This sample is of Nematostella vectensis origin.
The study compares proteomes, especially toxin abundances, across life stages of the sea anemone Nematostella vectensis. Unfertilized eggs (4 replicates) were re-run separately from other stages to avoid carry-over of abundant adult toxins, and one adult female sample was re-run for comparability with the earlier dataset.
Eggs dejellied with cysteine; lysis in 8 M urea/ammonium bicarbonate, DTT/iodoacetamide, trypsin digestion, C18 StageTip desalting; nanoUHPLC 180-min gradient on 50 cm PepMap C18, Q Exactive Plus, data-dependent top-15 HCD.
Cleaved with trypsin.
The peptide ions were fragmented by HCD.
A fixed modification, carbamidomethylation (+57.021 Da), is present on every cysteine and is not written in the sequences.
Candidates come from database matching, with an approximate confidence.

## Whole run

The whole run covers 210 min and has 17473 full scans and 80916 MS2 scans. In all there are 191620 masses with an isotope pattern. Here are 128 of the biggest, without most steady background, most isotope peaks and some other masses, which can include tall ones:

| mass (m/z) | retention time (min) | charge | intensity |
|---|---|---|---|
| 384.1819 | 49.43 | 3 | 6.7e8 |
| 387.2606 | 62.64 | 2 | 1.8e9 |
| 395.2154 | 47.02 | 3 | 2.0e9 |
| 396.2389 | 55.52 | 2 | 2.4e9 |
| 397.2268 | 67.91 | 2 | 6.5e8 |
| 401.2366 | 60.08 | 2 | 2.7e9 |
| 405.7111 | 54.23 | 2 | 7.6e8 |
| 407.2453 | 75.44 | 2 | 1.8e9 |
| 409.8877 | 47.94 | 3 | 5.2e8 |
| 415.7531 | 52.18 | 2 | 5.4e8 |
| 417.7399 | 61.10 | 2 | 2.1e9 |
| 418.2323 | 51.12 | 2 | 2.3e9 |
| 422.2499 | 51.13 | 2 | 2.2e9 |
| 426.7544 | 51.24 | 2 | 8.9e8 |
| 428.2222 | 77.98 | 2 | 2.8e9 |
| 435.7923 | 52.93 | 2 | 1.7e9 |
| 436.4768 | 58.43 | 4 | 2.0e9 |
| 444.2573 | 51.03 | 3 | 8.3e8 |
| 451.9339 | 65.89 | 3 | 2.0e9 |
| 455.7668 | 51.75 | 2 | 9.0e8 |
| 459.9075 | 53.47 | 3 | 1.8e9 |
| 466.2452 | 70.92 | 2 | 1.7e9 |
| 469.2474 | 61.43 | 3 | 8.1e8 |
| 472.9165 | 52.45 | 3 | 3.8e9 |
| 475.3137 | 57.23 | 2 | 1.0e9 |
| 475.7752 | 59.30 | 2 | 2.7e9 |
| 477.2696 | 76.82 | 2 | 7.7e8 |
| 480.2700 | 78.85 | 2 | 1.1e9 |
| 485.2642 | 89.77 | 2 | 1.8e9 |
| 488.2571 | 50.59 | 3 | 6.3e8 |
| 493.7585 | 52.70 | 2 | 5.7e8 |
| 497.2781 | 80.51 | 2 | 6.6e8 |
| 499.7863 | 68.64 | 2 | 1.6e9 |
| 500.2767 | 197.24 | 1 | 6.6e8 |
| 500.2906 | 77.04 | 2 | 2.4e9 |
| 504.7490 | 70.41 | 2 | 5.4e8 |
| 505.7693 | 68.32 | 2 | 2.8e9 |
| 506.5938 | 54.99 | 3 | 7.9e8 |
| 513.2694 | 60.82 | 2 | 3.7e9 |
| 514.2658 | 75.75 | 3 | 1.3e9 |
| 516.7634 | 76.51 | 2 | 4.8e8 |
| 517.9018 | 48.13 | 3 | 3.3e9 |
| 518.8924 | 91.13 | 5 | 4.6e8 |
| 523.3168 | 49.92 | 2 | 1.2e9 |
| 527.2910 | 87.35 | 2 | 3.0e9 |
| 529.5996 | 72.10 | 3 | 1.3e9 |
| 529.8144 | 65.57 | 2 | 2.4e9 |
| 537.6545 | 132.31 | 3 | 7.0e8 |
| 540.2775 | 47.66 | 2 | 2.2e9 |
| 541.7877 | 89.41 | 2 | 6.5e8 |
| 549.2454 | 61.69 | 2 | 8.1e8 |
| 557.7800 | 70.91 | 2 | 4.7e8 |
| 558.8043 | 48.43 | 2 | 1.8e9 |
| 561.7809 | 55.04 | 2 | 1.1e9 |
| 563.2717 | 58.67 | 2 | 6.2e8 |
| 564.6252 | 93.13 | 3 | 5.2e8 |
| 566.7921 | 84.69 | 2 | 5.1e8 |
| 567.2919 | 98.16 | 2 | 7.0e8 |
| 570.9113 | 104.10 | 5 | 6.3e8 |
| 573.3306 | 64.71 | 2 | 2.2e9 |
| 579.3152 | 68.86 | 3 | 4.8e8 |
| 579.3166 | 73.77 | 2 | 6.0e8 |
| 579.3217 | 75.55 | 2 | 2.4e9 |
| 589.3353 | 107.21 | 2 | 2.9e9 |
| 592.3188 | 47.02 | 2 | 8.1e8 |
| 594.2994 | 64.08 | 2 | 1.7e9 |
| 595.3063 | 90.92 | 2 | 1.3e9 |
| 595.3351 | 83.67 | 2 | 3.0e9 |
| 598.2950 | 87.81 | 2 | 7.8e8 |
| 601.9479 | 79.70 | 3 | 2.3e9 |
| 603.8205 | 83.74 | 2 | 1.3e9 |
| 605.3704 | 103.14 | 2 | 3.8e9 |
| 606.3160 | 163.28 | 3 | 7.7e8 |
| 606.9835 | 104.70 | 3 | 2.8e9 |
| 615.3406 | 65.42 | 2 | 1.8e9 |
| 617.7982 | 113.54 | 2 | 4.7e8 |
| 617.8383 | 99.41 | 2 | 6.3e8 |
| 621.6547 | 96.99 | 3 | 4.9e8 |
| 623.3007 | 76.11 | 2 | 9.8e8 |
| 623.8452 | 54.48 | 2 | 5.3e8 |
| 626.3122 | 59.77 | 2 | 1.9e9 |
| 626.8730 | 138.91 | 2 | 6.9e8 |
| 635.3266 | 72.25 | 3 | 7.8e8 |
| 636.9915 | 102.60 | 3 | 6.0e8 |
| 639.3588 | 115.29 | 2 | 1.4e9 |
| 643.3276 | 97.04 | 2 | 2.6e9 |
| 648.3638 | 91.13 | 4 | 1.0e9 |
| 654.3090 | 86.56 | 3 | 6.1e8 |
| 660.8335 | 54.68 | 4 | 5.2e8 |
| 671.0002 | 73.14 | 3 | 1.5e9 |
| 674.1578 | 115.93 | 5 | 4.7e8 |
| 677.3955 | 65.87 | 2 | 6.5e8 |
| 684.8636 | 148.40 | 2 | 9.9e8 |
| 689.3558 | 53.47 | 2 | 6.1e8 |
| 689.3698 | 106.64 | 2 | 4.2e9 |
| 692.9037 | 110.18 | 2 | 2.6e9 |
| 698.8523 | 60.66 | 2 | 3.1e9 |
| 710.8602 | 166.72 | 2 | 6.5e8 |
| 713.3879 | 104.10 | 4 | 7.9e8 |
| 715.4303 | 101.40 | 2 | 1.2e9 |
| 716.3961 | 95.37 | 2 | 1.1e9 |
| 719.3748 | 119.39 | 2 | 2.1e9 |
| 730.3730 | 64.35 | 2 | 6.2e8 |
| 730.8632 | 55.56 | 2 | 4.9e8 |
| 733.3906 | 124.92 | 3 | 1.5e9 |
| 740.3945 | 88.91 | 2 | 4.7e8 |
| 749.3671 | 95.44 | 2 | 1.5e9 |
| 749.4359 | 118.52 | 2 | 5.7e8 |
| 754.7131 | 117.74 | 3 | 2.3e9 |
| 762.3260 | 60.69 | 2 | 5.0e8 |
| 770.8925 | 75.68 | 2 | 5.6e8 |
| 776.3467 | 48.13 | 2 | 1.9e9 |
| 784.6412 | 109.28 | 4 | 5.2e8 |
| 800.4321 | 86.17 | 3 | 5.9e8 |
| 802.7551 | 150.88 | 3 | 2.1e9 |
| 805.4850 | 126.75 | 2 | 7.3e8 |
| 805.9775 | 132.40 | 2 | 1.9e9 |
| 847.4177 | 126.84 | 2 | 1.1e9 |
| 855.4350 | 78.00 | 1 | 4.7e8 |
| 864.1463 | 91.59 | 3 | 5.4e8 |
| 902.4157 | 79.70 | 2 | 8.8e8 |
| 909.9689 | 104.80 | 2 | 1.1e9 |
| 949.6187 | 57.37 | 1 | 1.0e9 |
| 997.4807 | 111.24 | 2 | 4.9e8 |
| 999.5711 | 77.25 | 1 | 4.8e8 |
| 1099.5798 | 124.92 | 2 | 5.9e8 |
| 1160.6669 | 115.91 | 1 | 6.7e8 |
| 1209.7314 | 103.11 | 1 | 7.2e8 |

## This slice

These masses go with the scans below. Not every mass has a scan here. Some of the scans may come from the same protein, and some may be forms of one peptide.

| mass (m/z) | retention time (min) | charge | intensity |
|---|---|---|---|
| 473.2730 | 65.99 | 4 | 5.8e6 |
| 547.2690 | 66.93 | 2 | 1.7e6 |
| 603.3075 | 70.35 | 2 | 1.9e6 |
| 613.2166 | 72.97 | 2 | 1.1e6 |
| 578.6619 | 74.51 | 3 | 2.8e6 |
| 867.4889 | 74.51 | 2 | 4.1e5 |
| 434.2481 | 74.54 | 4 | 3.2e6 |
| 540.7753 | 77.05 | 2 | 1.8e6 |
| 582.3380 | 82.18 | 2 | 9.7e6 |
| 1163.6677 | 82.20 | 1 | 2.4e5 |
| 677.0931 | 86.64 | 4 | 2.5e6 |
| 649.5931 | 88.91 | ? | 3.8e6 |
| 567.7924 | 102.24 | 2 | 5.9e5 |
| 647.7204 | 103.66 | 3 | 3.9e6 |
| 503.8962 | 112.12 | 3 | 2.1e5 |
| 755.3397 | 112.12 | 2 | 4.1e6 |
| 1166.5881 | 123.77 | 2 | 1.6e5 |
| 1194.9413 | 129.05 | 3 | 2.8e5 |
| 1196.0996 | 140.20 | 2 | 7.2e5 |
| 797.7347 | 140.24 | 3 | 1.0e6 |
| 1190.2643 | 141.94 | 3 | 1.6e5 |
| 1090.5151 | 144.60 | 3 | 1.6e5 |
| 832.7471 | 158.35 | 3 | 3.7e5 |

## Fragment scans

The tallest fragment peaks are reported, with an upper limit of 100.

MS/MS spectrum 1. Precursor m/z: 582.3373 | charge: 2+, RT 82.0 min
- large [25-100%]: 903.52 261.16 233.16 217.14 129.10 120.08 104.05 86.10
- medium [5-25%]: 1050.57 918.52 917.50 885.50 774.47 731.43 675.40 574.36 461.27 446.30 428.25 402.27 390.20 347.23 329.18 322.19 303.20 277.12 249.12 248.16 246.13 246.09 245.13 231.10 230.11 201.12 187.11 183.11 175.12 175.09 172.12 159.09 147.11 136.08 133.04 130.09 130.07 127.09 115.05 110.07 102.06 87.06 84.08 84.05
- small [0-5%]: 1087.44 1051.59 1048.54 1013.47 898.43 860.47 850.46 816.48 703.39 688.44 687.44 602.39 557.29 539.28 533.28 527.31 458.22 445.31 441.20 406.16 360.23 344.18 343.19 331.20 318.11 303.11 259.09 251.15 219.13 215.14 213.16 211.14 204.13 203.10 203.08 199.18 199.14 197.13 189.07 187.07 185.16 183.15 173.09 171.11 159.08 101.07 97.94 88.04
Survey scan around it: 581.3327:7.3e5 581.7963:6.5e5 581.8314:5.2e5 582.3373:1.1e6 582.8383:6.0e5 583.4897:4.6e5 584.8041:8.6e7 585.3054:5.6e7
Rank 1: LFEVTQVVTK (confident)
What each peak is: imm. E-H2O (84.05), imm. K-NH3 (84.08), imm. L/I (86.10), imm. Q (101.07), imm. E (102.06), imm. F (120.08), y1-H2O (129.10), y1-NH3 (130.09), y1 (147.11), int VT-H2O (183.11), int VV (199.14), int VT (201.12), int TQ (230.11), a2 (233.16), y2 (248.16), int FE-CO (249.12), b2 (261.16), int FE (277.12), int VTQ (329.18), y3 (347.23), b3 (390.20), int VTQV (428.25), y4 (446.30), int EVTQ (458.22), y5 (574.36), y6 (675.40), y7 (774.47), y8-H2O (885.50), y8 (903.52), y9 (1050.57)

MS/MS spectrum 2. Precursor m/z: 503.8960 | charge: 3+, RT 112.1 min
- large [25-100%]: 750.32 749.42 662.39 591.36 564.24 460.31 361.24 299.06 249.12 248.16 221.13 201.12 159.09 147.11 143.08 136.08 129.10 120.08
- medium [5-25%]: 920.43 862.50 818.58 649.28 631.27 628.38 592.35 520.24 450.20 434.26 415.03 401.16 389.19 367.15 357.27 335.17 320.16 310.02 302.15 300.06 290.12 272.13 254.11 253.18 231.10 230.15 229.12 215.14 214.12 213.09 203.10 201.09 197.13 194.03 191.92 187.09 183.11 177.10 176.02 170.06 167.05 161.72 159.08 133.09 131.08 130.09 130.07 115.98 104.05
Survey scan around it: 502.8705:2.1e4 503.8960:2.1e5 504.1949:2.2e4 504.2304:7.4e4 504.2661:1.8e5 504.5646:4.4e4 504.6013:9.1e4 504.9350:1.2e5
Rank 1: DLTEMGLWNDGMK (confident)
What each peak is: imm. M (104.05), y1-H2O (129.10), y1-NH3 (130.09), y1 (147.11), imm. W (159.09), a2 (201.12), b2 (229.12), int MGL (302.15), y3 (335.17), y6-NH3²⁺ (367.15), y4 (450.20), y5 (564.24), y6 (750.32), y8 (920.43)
Likely also present: TFAAEEISAMVLTK [z=3] - y2 (248.16), b2 (249.12), b3 (320.16), y3 (361.24), y4 (460.31), b5 (520.24), y5 (591.36), b6 (649.28), y6 (662.39), y7 (749.42), y8 (862.50)

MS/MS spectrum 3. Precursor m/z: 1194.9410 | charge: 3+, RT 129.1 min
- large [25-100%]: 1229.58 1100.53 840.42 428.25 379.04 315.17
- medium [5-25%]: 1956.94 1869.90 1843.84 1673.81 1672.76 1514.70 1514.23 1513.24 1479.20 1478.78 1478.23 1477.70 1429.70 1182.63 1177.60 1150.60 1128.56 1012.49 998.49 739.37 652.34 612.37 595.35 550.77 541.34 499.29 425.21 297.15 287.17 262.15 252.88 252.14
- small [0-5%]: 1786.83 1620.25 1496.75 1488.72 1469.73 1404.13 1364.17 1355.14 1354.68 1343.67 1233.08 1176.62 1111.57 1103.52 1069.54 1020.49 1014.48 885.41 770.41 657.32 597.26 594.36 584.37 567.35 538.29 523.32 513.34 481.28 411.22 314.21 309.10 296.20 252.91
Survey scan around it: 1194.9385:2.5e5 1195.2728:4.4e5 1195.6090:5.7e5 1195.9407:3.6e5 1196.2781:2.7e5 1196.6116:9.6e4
Rank 1: NSLLIAPM[Oxidation]PTASTAQILGNNESIEPYTSNIYSR selected as M+1 (likely) / NSLLIAPM[Oxidation]PTASTAQ[Deamidated]ILGNNESIEPYTSNIYSR (unlikely)
The extra dalton could be deamidation or an isotope peak.
What each peak is (top candidate): y2 (262.15), a3 (287.17), int SLL-H2O (296.20), b3-H2O (297.15), int SLL (314.21), b3 (315.17), b4-NH3 (411.22), y3 (425.21), b4 (428.25), a5 (513.34), b5-H2O (523.32), y4 (538.29), b5 (541.34), y9²⁺ (550.77), a6 (584.37), b6-H2O (594.36), b6-NH3 (595.35), b6 (612.37), y5 (652.34), y6 (739.37), y7 (840.42), y15-NH3²⁺ (885.41), y9 (1100.53), y10 (1229.58), y25-H2O²⁺ (1354.68), y25-NH3²⁺ (1355.14), y12 (1429.70), y14 (1672.76), y15 (1786.83), y16 (1843.84), y17 (1956.94)

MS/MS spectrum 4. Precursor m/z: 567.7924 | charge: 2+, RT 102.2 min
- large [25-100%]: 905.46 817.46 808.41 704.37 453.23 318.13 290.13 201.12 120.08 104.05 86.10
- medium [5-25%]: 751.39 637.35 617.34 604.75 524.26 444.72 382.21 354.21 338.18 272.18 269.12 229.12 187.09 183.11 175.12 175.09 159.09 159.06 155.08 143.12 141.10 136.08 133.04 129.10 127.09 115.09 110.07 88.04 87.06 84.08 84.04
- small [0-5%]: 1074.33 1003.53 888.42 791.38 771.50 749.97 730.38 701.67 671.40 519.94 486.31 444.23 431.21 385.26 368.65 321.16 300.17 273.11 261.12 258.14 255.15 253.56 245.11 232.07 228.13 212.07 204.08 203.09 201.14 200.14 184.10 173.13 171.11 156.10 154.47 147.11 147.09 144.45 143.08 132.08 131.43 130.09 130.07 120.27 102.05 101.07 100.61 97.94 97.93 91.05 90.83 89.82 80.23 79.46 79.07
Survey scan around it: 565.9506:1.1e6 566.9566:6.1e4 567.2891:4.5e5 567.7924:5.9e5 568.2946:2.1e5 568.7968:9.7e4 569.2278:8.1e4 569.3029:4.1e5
Rank 1: MWLSMTPLR (probable)
What each peak is: imm. L/I (86.10), imm. M (104.05), imm. W (159.09), y1 (175.12), a2 (290.13), y5-H2O²⁺ (300.17), b2 (318.13), y3 (385.26), b3 (431.21), y4 (486.31), y5 (617.34), y6 (704.37), y7 (817.46), y8 (1003.53)
Likely also present: DLPGNLWYR [z=2] - b2 (229.12), y2 (338.18), y3 (524.26), y4 (637.35), y5 (751.39), y6 (808.41), y7 (905.46)

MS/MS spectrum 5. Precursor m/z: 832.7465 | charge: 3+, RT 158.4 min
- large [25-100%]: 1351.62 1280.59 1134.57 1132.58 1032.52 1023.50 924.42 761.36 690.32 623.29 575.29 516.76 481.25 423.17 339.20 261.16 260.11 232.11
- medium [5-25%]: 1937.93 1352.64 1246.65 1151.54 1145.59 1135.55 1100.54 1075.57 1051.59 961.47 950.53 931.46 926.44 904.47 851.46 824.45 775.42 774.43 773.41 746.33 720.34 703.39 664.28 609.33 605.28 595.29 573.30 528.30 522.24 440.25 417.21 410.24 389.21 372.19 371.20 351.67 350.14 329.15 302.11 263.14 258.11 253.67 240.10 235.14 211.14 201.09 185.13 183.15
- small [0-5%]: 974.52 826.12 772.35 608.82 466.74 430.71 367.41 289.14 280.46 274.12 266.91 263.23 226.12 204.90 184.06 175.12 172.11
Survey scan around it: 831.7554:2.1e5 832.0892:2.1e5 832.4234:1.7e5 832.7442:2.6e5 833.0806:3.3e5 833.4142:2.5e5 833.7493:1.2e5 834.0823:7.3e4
Rank 1: CVYVTPIQALAEQVYADWQNK (confident)
What each peak is: int PI-CO (183.15), int AL (185.13), int AE (201.09), int PI (211.14), a2 (232.11), int VY-CO (235.14), int EQ-H2O (240.10), int EQ (258.11), b2 (260.11), y2 (261.16), int VY (263.14), int DW-CO (274.12), int DW (302.11), int AEQ (329.15), int PIQ (339.20), int YAD (350.14), y3-H2O (371.20), y3-NH3 (372.19), y3 (389.21), int PIQA (410.24), b3 (423.17), int TPIQ (440.25), b4 (522.24), y4 (575.29), a5 (595.29), b5-H2O (605.28), b5 (623.29), y5 (690.32), b6 (720.34), y6 (761.36), y7 (924.42), b8 (961.47), y8 (1023.50), b9 (1032.52), b10 (1145.59), y9 (1151.54), y10 (1280.59), y11 (1351.62)

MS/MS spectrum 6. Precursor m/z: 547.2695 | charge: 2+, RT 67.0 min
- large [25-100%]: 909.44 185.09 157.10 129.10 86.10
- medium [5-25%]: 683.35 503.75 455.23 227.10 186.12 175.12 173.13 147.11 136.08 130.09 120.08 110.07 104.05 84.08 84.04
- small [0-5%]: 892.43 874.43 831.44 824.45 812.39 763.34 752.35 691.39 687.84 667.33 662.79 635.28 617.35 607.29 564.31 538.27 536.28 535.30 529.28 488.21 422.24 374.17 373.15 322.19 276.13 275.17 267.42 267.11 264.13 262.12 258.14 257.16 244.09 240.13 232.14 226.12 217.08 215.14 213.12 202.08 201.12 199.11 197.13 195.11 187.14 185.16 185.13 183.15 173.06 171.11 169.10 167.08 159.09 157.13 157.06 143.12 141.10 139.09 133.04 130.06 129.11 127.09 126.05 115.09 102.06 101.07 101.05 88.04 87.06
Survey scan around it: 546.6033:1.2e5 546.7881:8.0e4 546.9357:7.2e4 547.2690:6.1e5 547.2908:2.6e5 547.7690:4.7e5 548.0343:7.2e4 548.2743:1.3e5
Rank 1: SPPEFNFQK (confident)
What each peak is: imm. E-H2O (84.04), imm. K-NH3 (84.08), imm. N (87.06), imm. Q (101.07), imm. E (102.06), imm. F (120.08), y1-H2O (129.10), y1-NH3 (130.09), y1 (147.11), a2 (157.10), b2-H2O (167.08), b2 (185.09), int PP (195.11), int PE-CO (199.11), int PE (227.10), y2-H2O (257.16), y2-NH3 (258.14), int FN (262.12), b3-H2O (264.13), y2 (275.17), int PEF (374.17), y3 (422.24), y7²⁺ (455.23), int PEFN (488.21), y8²⁺ (503.75), y4 (536.28), int PEFNF (635.28), y5 (683.35), int PEFNFQ (763.34), y6 (812.39), y7-NH3 (892.43), y7 (909.44)

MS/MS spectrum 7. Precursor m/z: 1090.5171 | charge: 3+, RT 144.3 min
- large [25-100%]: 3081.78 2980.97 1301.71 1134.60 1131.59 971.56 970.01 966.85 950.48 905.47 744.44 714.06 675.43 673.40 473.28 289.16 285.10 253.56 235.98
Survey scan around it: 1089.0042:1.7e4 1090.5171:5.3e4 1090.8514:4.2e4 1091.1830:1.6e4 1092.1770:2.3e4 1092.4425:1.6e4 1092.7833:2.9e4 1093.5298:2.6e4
Rank 1: CSNLCTEIVEYSAPDEVAVCNLASIALNR selected as M+1 (probable)
What each peak is: y2 (289.16), y4 (473.28), y6 (673.40), y7 (744.44), y18²⁺ (950.48), y9 (971.56), y10 (1131.59), y12 (1301.71)

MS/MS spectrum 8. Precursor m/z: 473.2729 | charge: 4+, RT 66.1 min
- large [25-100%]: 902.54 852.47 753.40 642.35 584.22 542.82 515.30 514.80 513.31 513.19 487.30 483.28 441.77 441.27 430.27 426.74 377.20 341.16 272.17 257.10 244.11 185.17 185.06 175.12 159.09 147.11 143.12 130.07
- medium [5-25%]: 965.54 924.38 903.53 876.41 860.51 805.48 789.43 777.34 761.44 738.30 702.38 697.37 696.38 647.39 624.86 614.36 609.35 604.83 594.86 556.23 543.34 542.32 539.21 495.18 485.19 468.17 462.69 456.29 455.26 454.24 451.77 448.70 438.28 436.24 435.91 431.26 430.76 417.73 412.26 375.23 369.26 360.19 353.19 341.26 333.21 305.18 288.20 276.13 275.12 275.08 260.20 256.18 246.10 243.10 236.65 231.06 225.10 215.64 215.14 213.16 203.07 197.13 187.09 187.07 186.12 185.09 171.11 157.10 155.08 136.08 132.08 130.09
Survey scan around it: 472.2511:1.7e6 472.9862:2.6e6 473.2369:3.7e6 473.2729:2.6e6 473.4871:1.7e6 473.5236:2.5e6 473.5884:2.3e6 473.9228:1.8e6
Rank 1: RVLSGEFQIVNHHLLK (confident)
What each peak is: y1-NH3 (130.09), y1 (147.11), b2 (256.18), y2 (260.20), a3 (341.26), b3 (369.26), y7²⁺ (430.76), b4-H2O (438.28), b4 (456.29), y8²⁺ (487.30), b5 (513.31), y9-NH3²⁺ (542.82), a6 (614.36), y10²⁺ (624.86), b6 (642.35), y5 (647.39), y6 (761.44), b7 (789.43), y7 (860.51)

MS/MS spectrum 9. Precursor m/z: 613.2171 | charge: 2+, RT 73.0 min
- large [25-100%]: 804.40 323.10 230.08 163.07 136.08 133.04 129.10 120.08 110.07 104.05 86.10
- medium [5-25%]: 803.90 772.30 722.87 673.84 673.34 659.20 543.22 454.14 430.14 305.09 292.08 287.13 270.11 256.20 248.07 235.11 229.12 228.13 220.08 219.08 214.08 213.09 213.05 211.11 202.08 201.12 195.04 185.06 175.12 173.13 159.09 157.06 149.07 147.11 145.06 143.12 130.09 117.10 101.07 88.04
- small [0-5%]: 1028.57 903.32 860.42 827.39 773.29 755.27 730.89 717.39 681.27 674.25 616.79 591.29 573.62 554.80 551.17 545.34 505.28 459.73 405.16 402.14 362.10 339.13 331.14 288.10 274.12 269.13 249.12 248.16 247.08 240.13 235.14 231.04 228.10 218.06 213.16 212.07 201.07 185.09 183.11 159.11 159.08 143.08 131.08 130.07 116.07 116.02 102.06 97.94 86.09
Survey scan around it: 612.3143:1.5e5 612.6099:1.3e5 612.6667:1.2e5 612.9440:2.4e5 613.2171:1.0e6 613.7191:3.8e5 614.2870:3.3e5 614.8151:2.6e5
Rank 1: DNPDGCLMCSG (confident)
What each peak is: imm. L/I (86.10), a1 (88.04), imm. M (104.05), imm. C(cam) (133.04), y2-H2O (145.06), y2 (163.07), a2 (202.08), b2-H2O (212.07), b2-NH3 (213.05), b2 (230.08), int PDG (270.11), y3-H2O (305.09), y3 (323.10), int GCL (331.14), int CLM (405.16), int PDGC (430.14), y4 (454.14), int PDGCL (543.22), b6 (659.20), b7-NH3 (755.27), b7 (772.30), b8 (903.32)

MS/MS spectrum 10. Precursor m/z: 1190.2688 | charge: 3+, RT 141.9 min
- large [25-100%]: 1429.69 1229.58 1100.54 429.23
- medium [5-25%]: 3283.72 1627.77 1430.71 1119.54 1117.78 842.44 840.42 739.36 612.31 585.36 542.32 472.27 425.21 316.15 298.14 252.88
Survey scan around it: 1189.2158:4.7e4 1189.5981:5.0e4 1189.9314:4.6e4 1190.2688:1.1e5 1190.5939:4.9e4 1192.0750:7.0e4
Rank 1: N[Deamidated]SLLIAPMPTASTAQILGNNESIEPYTSNIYSR selected as M+2 (probable)
What each peak is: b3-H2O (298.14), b3 (316.15), y3 (425.21), b4 (429.23), b5 (542.32), y7 (840.42), y9 (1100.54), y10 (1229.58), y12 (1429.69)

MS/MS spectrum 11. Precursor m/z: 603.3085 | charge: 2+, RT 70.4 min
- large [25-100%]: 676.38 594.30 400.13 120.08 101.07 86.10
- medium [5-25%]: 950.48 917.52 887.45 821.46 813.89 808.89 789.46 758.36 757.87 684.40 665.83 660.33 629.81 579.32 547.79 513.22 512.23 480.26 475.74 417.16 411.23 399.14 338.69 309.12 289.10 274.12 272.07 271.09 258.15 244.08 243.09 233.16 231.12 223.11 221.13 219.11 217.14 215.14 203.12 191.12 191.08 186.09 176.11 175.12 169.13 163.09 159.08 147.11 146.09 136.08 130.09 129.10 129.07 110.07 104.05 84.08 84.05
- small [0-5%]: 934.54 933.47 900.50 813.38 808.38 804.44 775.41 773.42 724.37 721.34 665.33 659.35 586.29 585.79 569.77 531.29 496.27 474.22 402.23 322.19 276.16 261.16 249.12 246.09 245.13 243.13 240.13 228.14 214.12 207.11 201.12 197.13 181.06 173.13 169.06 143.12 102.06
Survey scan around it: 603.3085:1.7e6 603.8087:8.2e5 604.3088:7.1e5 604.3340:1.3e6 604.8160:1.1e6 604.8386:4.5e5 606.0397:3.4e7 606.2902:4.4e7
Rank 1: QCQLPVGTFR (confident)
What each peak is: imm. Q-NH3 (84.05), imm. L/I (86.10), a1 (101.07), imm. F (120.08), int GT (159.08), int PV-CO (169.13), y1 (175.12), int PV (197.13), int TF-CO (221.13), int VGT-H2O (240.13), int TF (249.12), int VGT (258.15), b2-H2O (271.09), b2-NH3 (272.07), b2 (289.10), y2 (322.19), y6²⁺ (338.69), b3-H2O (399.14), b3-NH3 (400.13), b3 (417.16), y4 (480.26), b4-H2O (512.23), y5 (579.32), p-H2O²⁺ (594.30), y6-NH3 (659.35), y6 (676.38), y7 (789.46), y8-NH3 (900.50), y8 (917.52)

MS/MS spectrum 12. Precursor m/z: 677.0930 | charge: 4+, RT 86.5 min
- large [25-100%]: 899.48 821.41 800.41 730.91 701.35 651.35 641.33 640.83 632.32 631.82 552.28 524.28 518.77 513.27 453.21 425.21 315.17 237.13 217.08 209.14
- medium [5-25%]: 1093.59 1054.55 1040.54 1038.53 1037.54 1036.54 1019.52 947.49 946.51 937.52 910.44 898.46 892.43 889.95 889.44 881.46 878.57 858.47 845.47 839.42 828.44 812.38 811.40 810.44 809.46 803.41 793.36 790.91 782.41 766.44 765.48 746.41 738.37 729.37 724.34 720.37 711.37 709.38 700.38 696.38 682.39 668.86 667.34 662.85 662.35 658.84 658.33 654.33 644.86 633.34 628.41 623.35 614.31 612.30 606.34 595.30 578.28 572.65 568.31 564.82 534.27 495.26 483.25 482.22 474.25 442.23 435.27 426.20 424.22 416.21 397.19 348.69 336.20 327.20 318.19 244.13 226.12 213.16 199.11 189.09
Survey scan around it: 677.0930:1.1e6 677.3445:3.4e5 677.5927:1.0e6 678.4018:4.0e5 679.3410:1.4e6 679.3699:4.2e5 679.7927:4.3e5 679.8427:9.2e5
Rank 1: HVMNLESVNTYEGTHDIHGLILGR (confident)
What each peak is: a2 (209.14), b2 (237.13), b7-H2O²⁺ (397.19), b4 (482.22), b5 (595.30), y6 (628.41), y17³⁺ (632.32), y12²⁺ (644.86), y13-H2O²⁺ (700.38), y13²⁺ (709.38), b6 (724.34), y7 (765.48), y14-NH3²⁺ (782.41), y14²⁺ (790.91), b7-H2O (793.36), y8 (878.57), y16-H2O²⁺ (889.44), y16-NH3²⁺ (889.95), b8-H2O (892.43), y16²⁺ (898.46), b8 (910.44)

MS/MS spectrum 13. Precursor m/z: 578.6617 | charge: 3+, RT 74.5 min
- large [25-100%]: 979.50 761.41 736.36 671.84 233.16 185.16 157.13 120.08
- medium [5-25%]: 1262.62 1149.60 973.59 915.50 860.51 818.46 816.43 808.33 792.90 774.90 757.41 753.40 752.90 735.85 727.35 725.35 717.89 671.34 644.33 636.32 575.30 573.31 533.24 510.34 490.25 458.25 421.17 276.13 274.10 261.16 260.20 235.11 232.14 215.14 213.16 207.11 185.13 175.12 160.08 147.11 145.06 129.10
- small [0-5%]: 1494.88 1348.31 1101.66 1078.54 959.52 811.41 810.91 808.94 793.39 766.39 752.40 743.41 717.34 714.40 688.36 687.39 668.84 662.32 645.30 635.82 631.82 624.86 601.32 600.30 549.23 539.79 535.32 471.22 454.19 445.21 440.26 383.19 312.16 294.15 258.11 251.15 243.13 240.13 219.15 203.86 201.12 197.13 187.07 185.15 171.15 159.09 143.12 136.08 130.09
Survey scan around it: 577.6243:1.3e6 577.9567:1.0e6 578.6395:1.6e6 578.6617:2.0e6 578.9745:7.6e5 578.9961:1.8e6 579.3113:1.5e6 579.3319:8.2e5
Against scan 8, this peptide measures about 156.10 Da lighter. The peaks in common include scan 8's y1, y2, y7 and y10²⁺. Moved by the same mass: scan 8's b3 to 213.16 (b2 here).
Rank 1: VLSGEFQIVNHHLLK (confident)
What each peak is: imm. F (120.08), y1-H2O (129.10), y1-NH3 (130.09), y1 (147.11), a2 (185.16), b2 (213.16), y2 (260.20), int SGE (274.10), int SGEF (421.17), y4 (510.34), y10²⁺ (624.86), y12²⁺ (717.89), y13-H2O²⁺ (752.40), y13-NH3²⁺ (752.90), y13-NH3²⁺ isotope (753.40), y13²⁺ (761.41), y14-H2O²⁺ (808.94), y7 (860.51), y8 (973.59), y9 (1101.66)

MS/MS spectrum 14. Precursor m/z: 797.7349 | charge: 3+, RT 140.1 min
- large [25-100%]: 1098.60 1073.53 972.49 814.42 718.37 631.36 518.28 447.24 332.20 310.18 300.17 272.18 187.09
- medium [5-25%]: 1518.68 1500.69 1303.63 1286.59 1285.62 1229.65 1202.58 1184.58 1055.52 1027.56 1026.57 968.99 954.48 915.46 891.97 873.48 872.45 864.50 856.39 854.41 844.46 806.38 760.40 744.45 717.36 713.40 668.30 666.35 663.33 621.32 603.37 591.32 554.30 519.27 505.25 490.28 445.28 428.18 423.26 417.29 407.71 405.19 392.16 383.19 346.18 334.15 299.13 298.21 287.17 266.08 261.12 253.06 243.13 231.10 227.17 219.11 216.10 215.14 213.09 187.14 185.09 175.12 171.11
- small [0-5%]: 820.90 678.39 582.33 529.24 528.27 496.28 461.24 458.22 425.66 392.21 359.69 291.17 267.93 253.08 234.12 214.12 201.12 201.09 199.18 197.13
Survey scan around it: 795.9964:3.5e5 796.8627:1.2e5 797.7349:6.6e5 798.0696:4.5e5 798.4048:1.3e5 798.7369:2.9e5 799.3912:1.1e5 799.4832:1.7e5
Rank 1: LWFAILESQTETGTPYMLYK (confident)
What each peak is: int IL-CO (199.18), int TE-H2O (213.09), int LE-CO (215.14), int SQ (216.10), int FA (219.11), int IL (227.17), int TE (231.10), int LE (243.13), int PY (261.12), a2 (272.18), int AIL (298.21), b2 (300.17), y2 (310.18), int FAI (332.20), int WF (334.15), int PYM (392.16), int WFA (405.19), y6²⁺ (407.71), y3 (423.26), int FAIL (445.28), b3 (447.24), int LESQ (458.22), a4 (490.28), int PYML (505.25), b4 (518.28), y9-H2O²⁺ (528.27), y4 (554.30), a5 (603.37), b5 (631.36), y5 (717.36), b6 (744.45), y6 (814.42), b7 (873.48), y7 (915.46), y8-H2O (954.48), y8 (972.49), y9-H2O (1055.52), y9 (1073.53), y10-H2O (1184.58), y10 (1202.58), y11-H2O (1285.62), y11-NH3 (1286.59), y11 (1303.63), y13-H2O (1500.69)

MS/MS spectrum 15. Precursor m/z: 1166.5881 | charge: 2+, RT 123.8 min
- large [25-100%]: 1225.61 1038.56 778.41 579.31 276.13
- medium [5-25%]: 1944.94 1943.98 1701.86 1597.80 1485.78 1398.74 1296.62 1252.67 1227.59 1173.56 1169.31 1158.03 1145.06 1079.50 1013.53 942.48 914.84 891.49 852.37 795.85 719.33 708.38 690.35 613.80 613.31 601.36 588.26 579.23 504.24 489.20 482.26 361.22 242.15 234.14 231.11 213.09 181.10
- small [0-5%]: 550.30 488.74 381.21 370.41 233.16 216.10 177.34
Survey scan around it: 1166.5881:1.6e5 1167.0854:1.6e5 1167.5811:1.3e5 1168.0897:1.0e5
Rank 1: GAFIDQSQSFNVFIAQPTFSK (confident)
What each peak is: int QS (216.10), y2 (234.14), b3 (276.13), y3 (381.21), y4 (482.26), b5 (504.24), y5 (579.31), y6-NH3 (690.35), b7 (719.33), y7 (778.41), y8 (891.49), y9 (1038.56), y12 (1398.74), y13 (1485.78), y17 (1943.98)

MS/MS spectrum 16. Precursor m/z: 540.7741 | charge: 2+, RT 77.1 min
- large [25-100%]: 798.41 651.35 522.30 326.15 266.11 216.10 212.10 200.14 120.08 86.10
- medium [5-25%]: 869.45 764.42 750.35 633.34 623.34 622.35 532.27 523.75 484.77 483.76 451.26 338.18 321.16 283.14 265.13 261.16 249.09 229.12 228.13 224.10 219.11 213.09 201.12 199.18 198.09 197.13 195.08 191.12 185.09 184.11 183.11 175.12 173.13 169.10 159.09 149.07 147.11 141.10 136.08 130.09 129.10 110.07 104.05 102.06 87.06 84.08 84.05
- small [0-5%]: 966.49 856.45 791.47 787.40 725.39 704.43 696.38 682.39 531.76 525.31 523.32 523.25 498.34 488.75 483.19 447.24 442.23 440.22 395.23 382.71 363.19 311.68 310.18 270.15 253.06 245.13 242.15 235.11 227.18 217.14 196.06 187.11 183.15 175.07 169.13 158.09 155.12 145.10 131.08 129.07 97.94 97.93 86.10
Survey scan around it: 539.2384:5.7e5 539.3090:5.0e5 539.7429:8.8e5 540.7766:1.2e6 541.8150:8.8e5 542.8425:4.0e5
Rank 1: NPAFEALYR (probable)
What each peak is: imm. E-H2O (84.05), imm. L/I (86.10), a1 (87.06), imm. E (102.06), imm. F (120.08), imm. Y (136.08), int PA-CO (141.10), y1-NH3 (158.09), int PA (169.10), y1 (175.12), a2 (184.11), int AF-CO (191.12), b2-NH3 (195.08), b2 (212.10), int AF (219.11), b3-H2O (265.13), b3-NH3 (266.11), b3 (283.14), y2-NH3 (321.16), y2 (338.18), y3 (451.26), y8²⁺ (483.76), y4 (522.30), p-NH3²⁺ (532.27), y5-H2O (633.34), y5 (651.35), y6 (798.41), y7 (869.45)

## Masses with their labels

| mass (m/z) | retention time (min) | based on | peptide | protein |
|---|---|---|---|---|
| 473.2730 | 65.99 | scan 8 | RVLSGEFQIVNHHLLK | Ribonucleoside-diphosphate reductase (A7RFW8) |
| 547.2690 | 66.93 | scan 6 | SPPEFNFQK | Ribonucleoside-diphosphate reductase (A7RFW8) |
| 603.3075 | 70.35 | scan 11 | QCQLPVGTFR | U5 small nuclear ribonucleoprotein 200 kDa helicase (A7RH22) |
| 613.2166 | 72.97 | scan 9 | DNPDGCLMCSG | Ribonucleoside-diphosphate reductase (A7RFW8) |
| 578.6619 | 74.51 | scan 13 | VLSGEFQIVNHHLLK | Ribonucleoside-diphosphate reductase (A7RFW8) |
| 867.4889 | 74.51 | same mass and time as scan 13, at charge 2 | VLSGEFQIVNHHLLK | Ribonucleoside-diphosphate reductase (A7RFW8) |
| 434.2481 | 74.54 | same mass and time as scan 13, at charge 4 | VLSGEFQIVNHHLLK | Ribonucleoside-diphosphate reductase (A7RFW8) |
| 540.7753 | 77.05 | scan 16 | NPAFEALYR | U5 small nuclear ribonucleoprotein 200 kDa helicase (A7RH22) |
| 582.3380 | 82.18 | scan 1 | LFEVTQVVTK | Ribonucleoside-diphosphate reductase (A7RFW8) |
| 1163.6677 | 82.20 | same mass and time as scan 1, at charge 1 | LFEVTQVVTK | Ribonucleoside-diphosphate reductase (A7RFW8) |
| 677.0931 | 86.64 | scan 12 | HVMNLESVNTYEGTHDIHGLILGR | glutaryl-CoA dehydrogenase (ETF) (A7RKC0) |
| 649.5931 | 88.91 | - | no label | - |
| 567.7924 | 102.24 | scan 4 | MWLSMTPLR | U5 small nuclear ribonucleoprotein 200 kDa helicase (A7RH22) |
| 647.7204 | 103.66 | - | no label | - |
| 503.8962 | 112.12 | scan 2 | DLTEMGLWNDGMK | Ribonucleoside-diphosphate reductase (A7RFW8) |
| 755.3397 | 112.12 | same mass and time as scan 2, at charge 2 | DLTEMGLWNDGMK | Ribonucleoside-diphosphate reductase (A7RFW8) |
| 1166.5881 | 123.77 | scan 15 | GAFIDQSQSFNVFIAQPTFSK | Ribonucleoside-diphosphate reductase (A7RFW8) |
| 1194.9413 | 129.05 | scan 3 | NSLLIAPM[Oxidation]PTASTAQILGNNESIEPYTSNIYSR selected as M+1 (uncertain) | Ribonucleoside-diphosphate reductase (A7RFW8) |
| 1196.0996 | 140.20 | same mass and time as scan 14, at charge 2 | LWFAILESQTETGTPYMLYK | Ribonucleoside-diphosphate reductase (A7RFW8) |
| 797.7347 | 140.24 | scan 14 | LWFAILESQTETGTPYMLYK | Ribonucleoside-diphosphate reductase (A7RFW8) |
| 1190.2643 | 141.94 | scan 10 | N[Deamidated]SLLIAPMPTASTAQILGNNESIEPYTSNIYSR selected as M+2 | Ribonucleoside-diphosphate reductase (A7RFW8) |
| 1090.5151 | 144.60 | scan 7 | CSNLCTEIVEYSAPDEVAVCNLASIALNR selected as M+1 | Ribonucleoside-diphosphate reductase (A7RFW8) |
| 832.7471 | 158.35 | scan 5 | CVYVTPIQALAEQVYADWQNK | U5 small nuclear ribonucleoprotein 200 kDa helicase (A7RH22) |

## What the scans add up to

- Scans 1, 2, 3, 6, 7, 8, 9, 10, 13, 14 and 15: 10 peptides of Ribonucleoside-diphosphate reductase (NEMVEDRAFT_v1g158066, A7RFW8). These scans cover residues 399-418, 435-463, 470-488, 608-669, 712-732 and 800-810 of its 810 residues.
- Scans 4, 5, 11 and 16: 4 peptides of U5 small nuclear ribonucleoprotein 200 kDa helicase (NEMVEDRAFT_v1g158557, A7RH22). These scans cover residues 425-434, 1122-1130, 1314-1322 and 1376-1396 of its 2147 residues.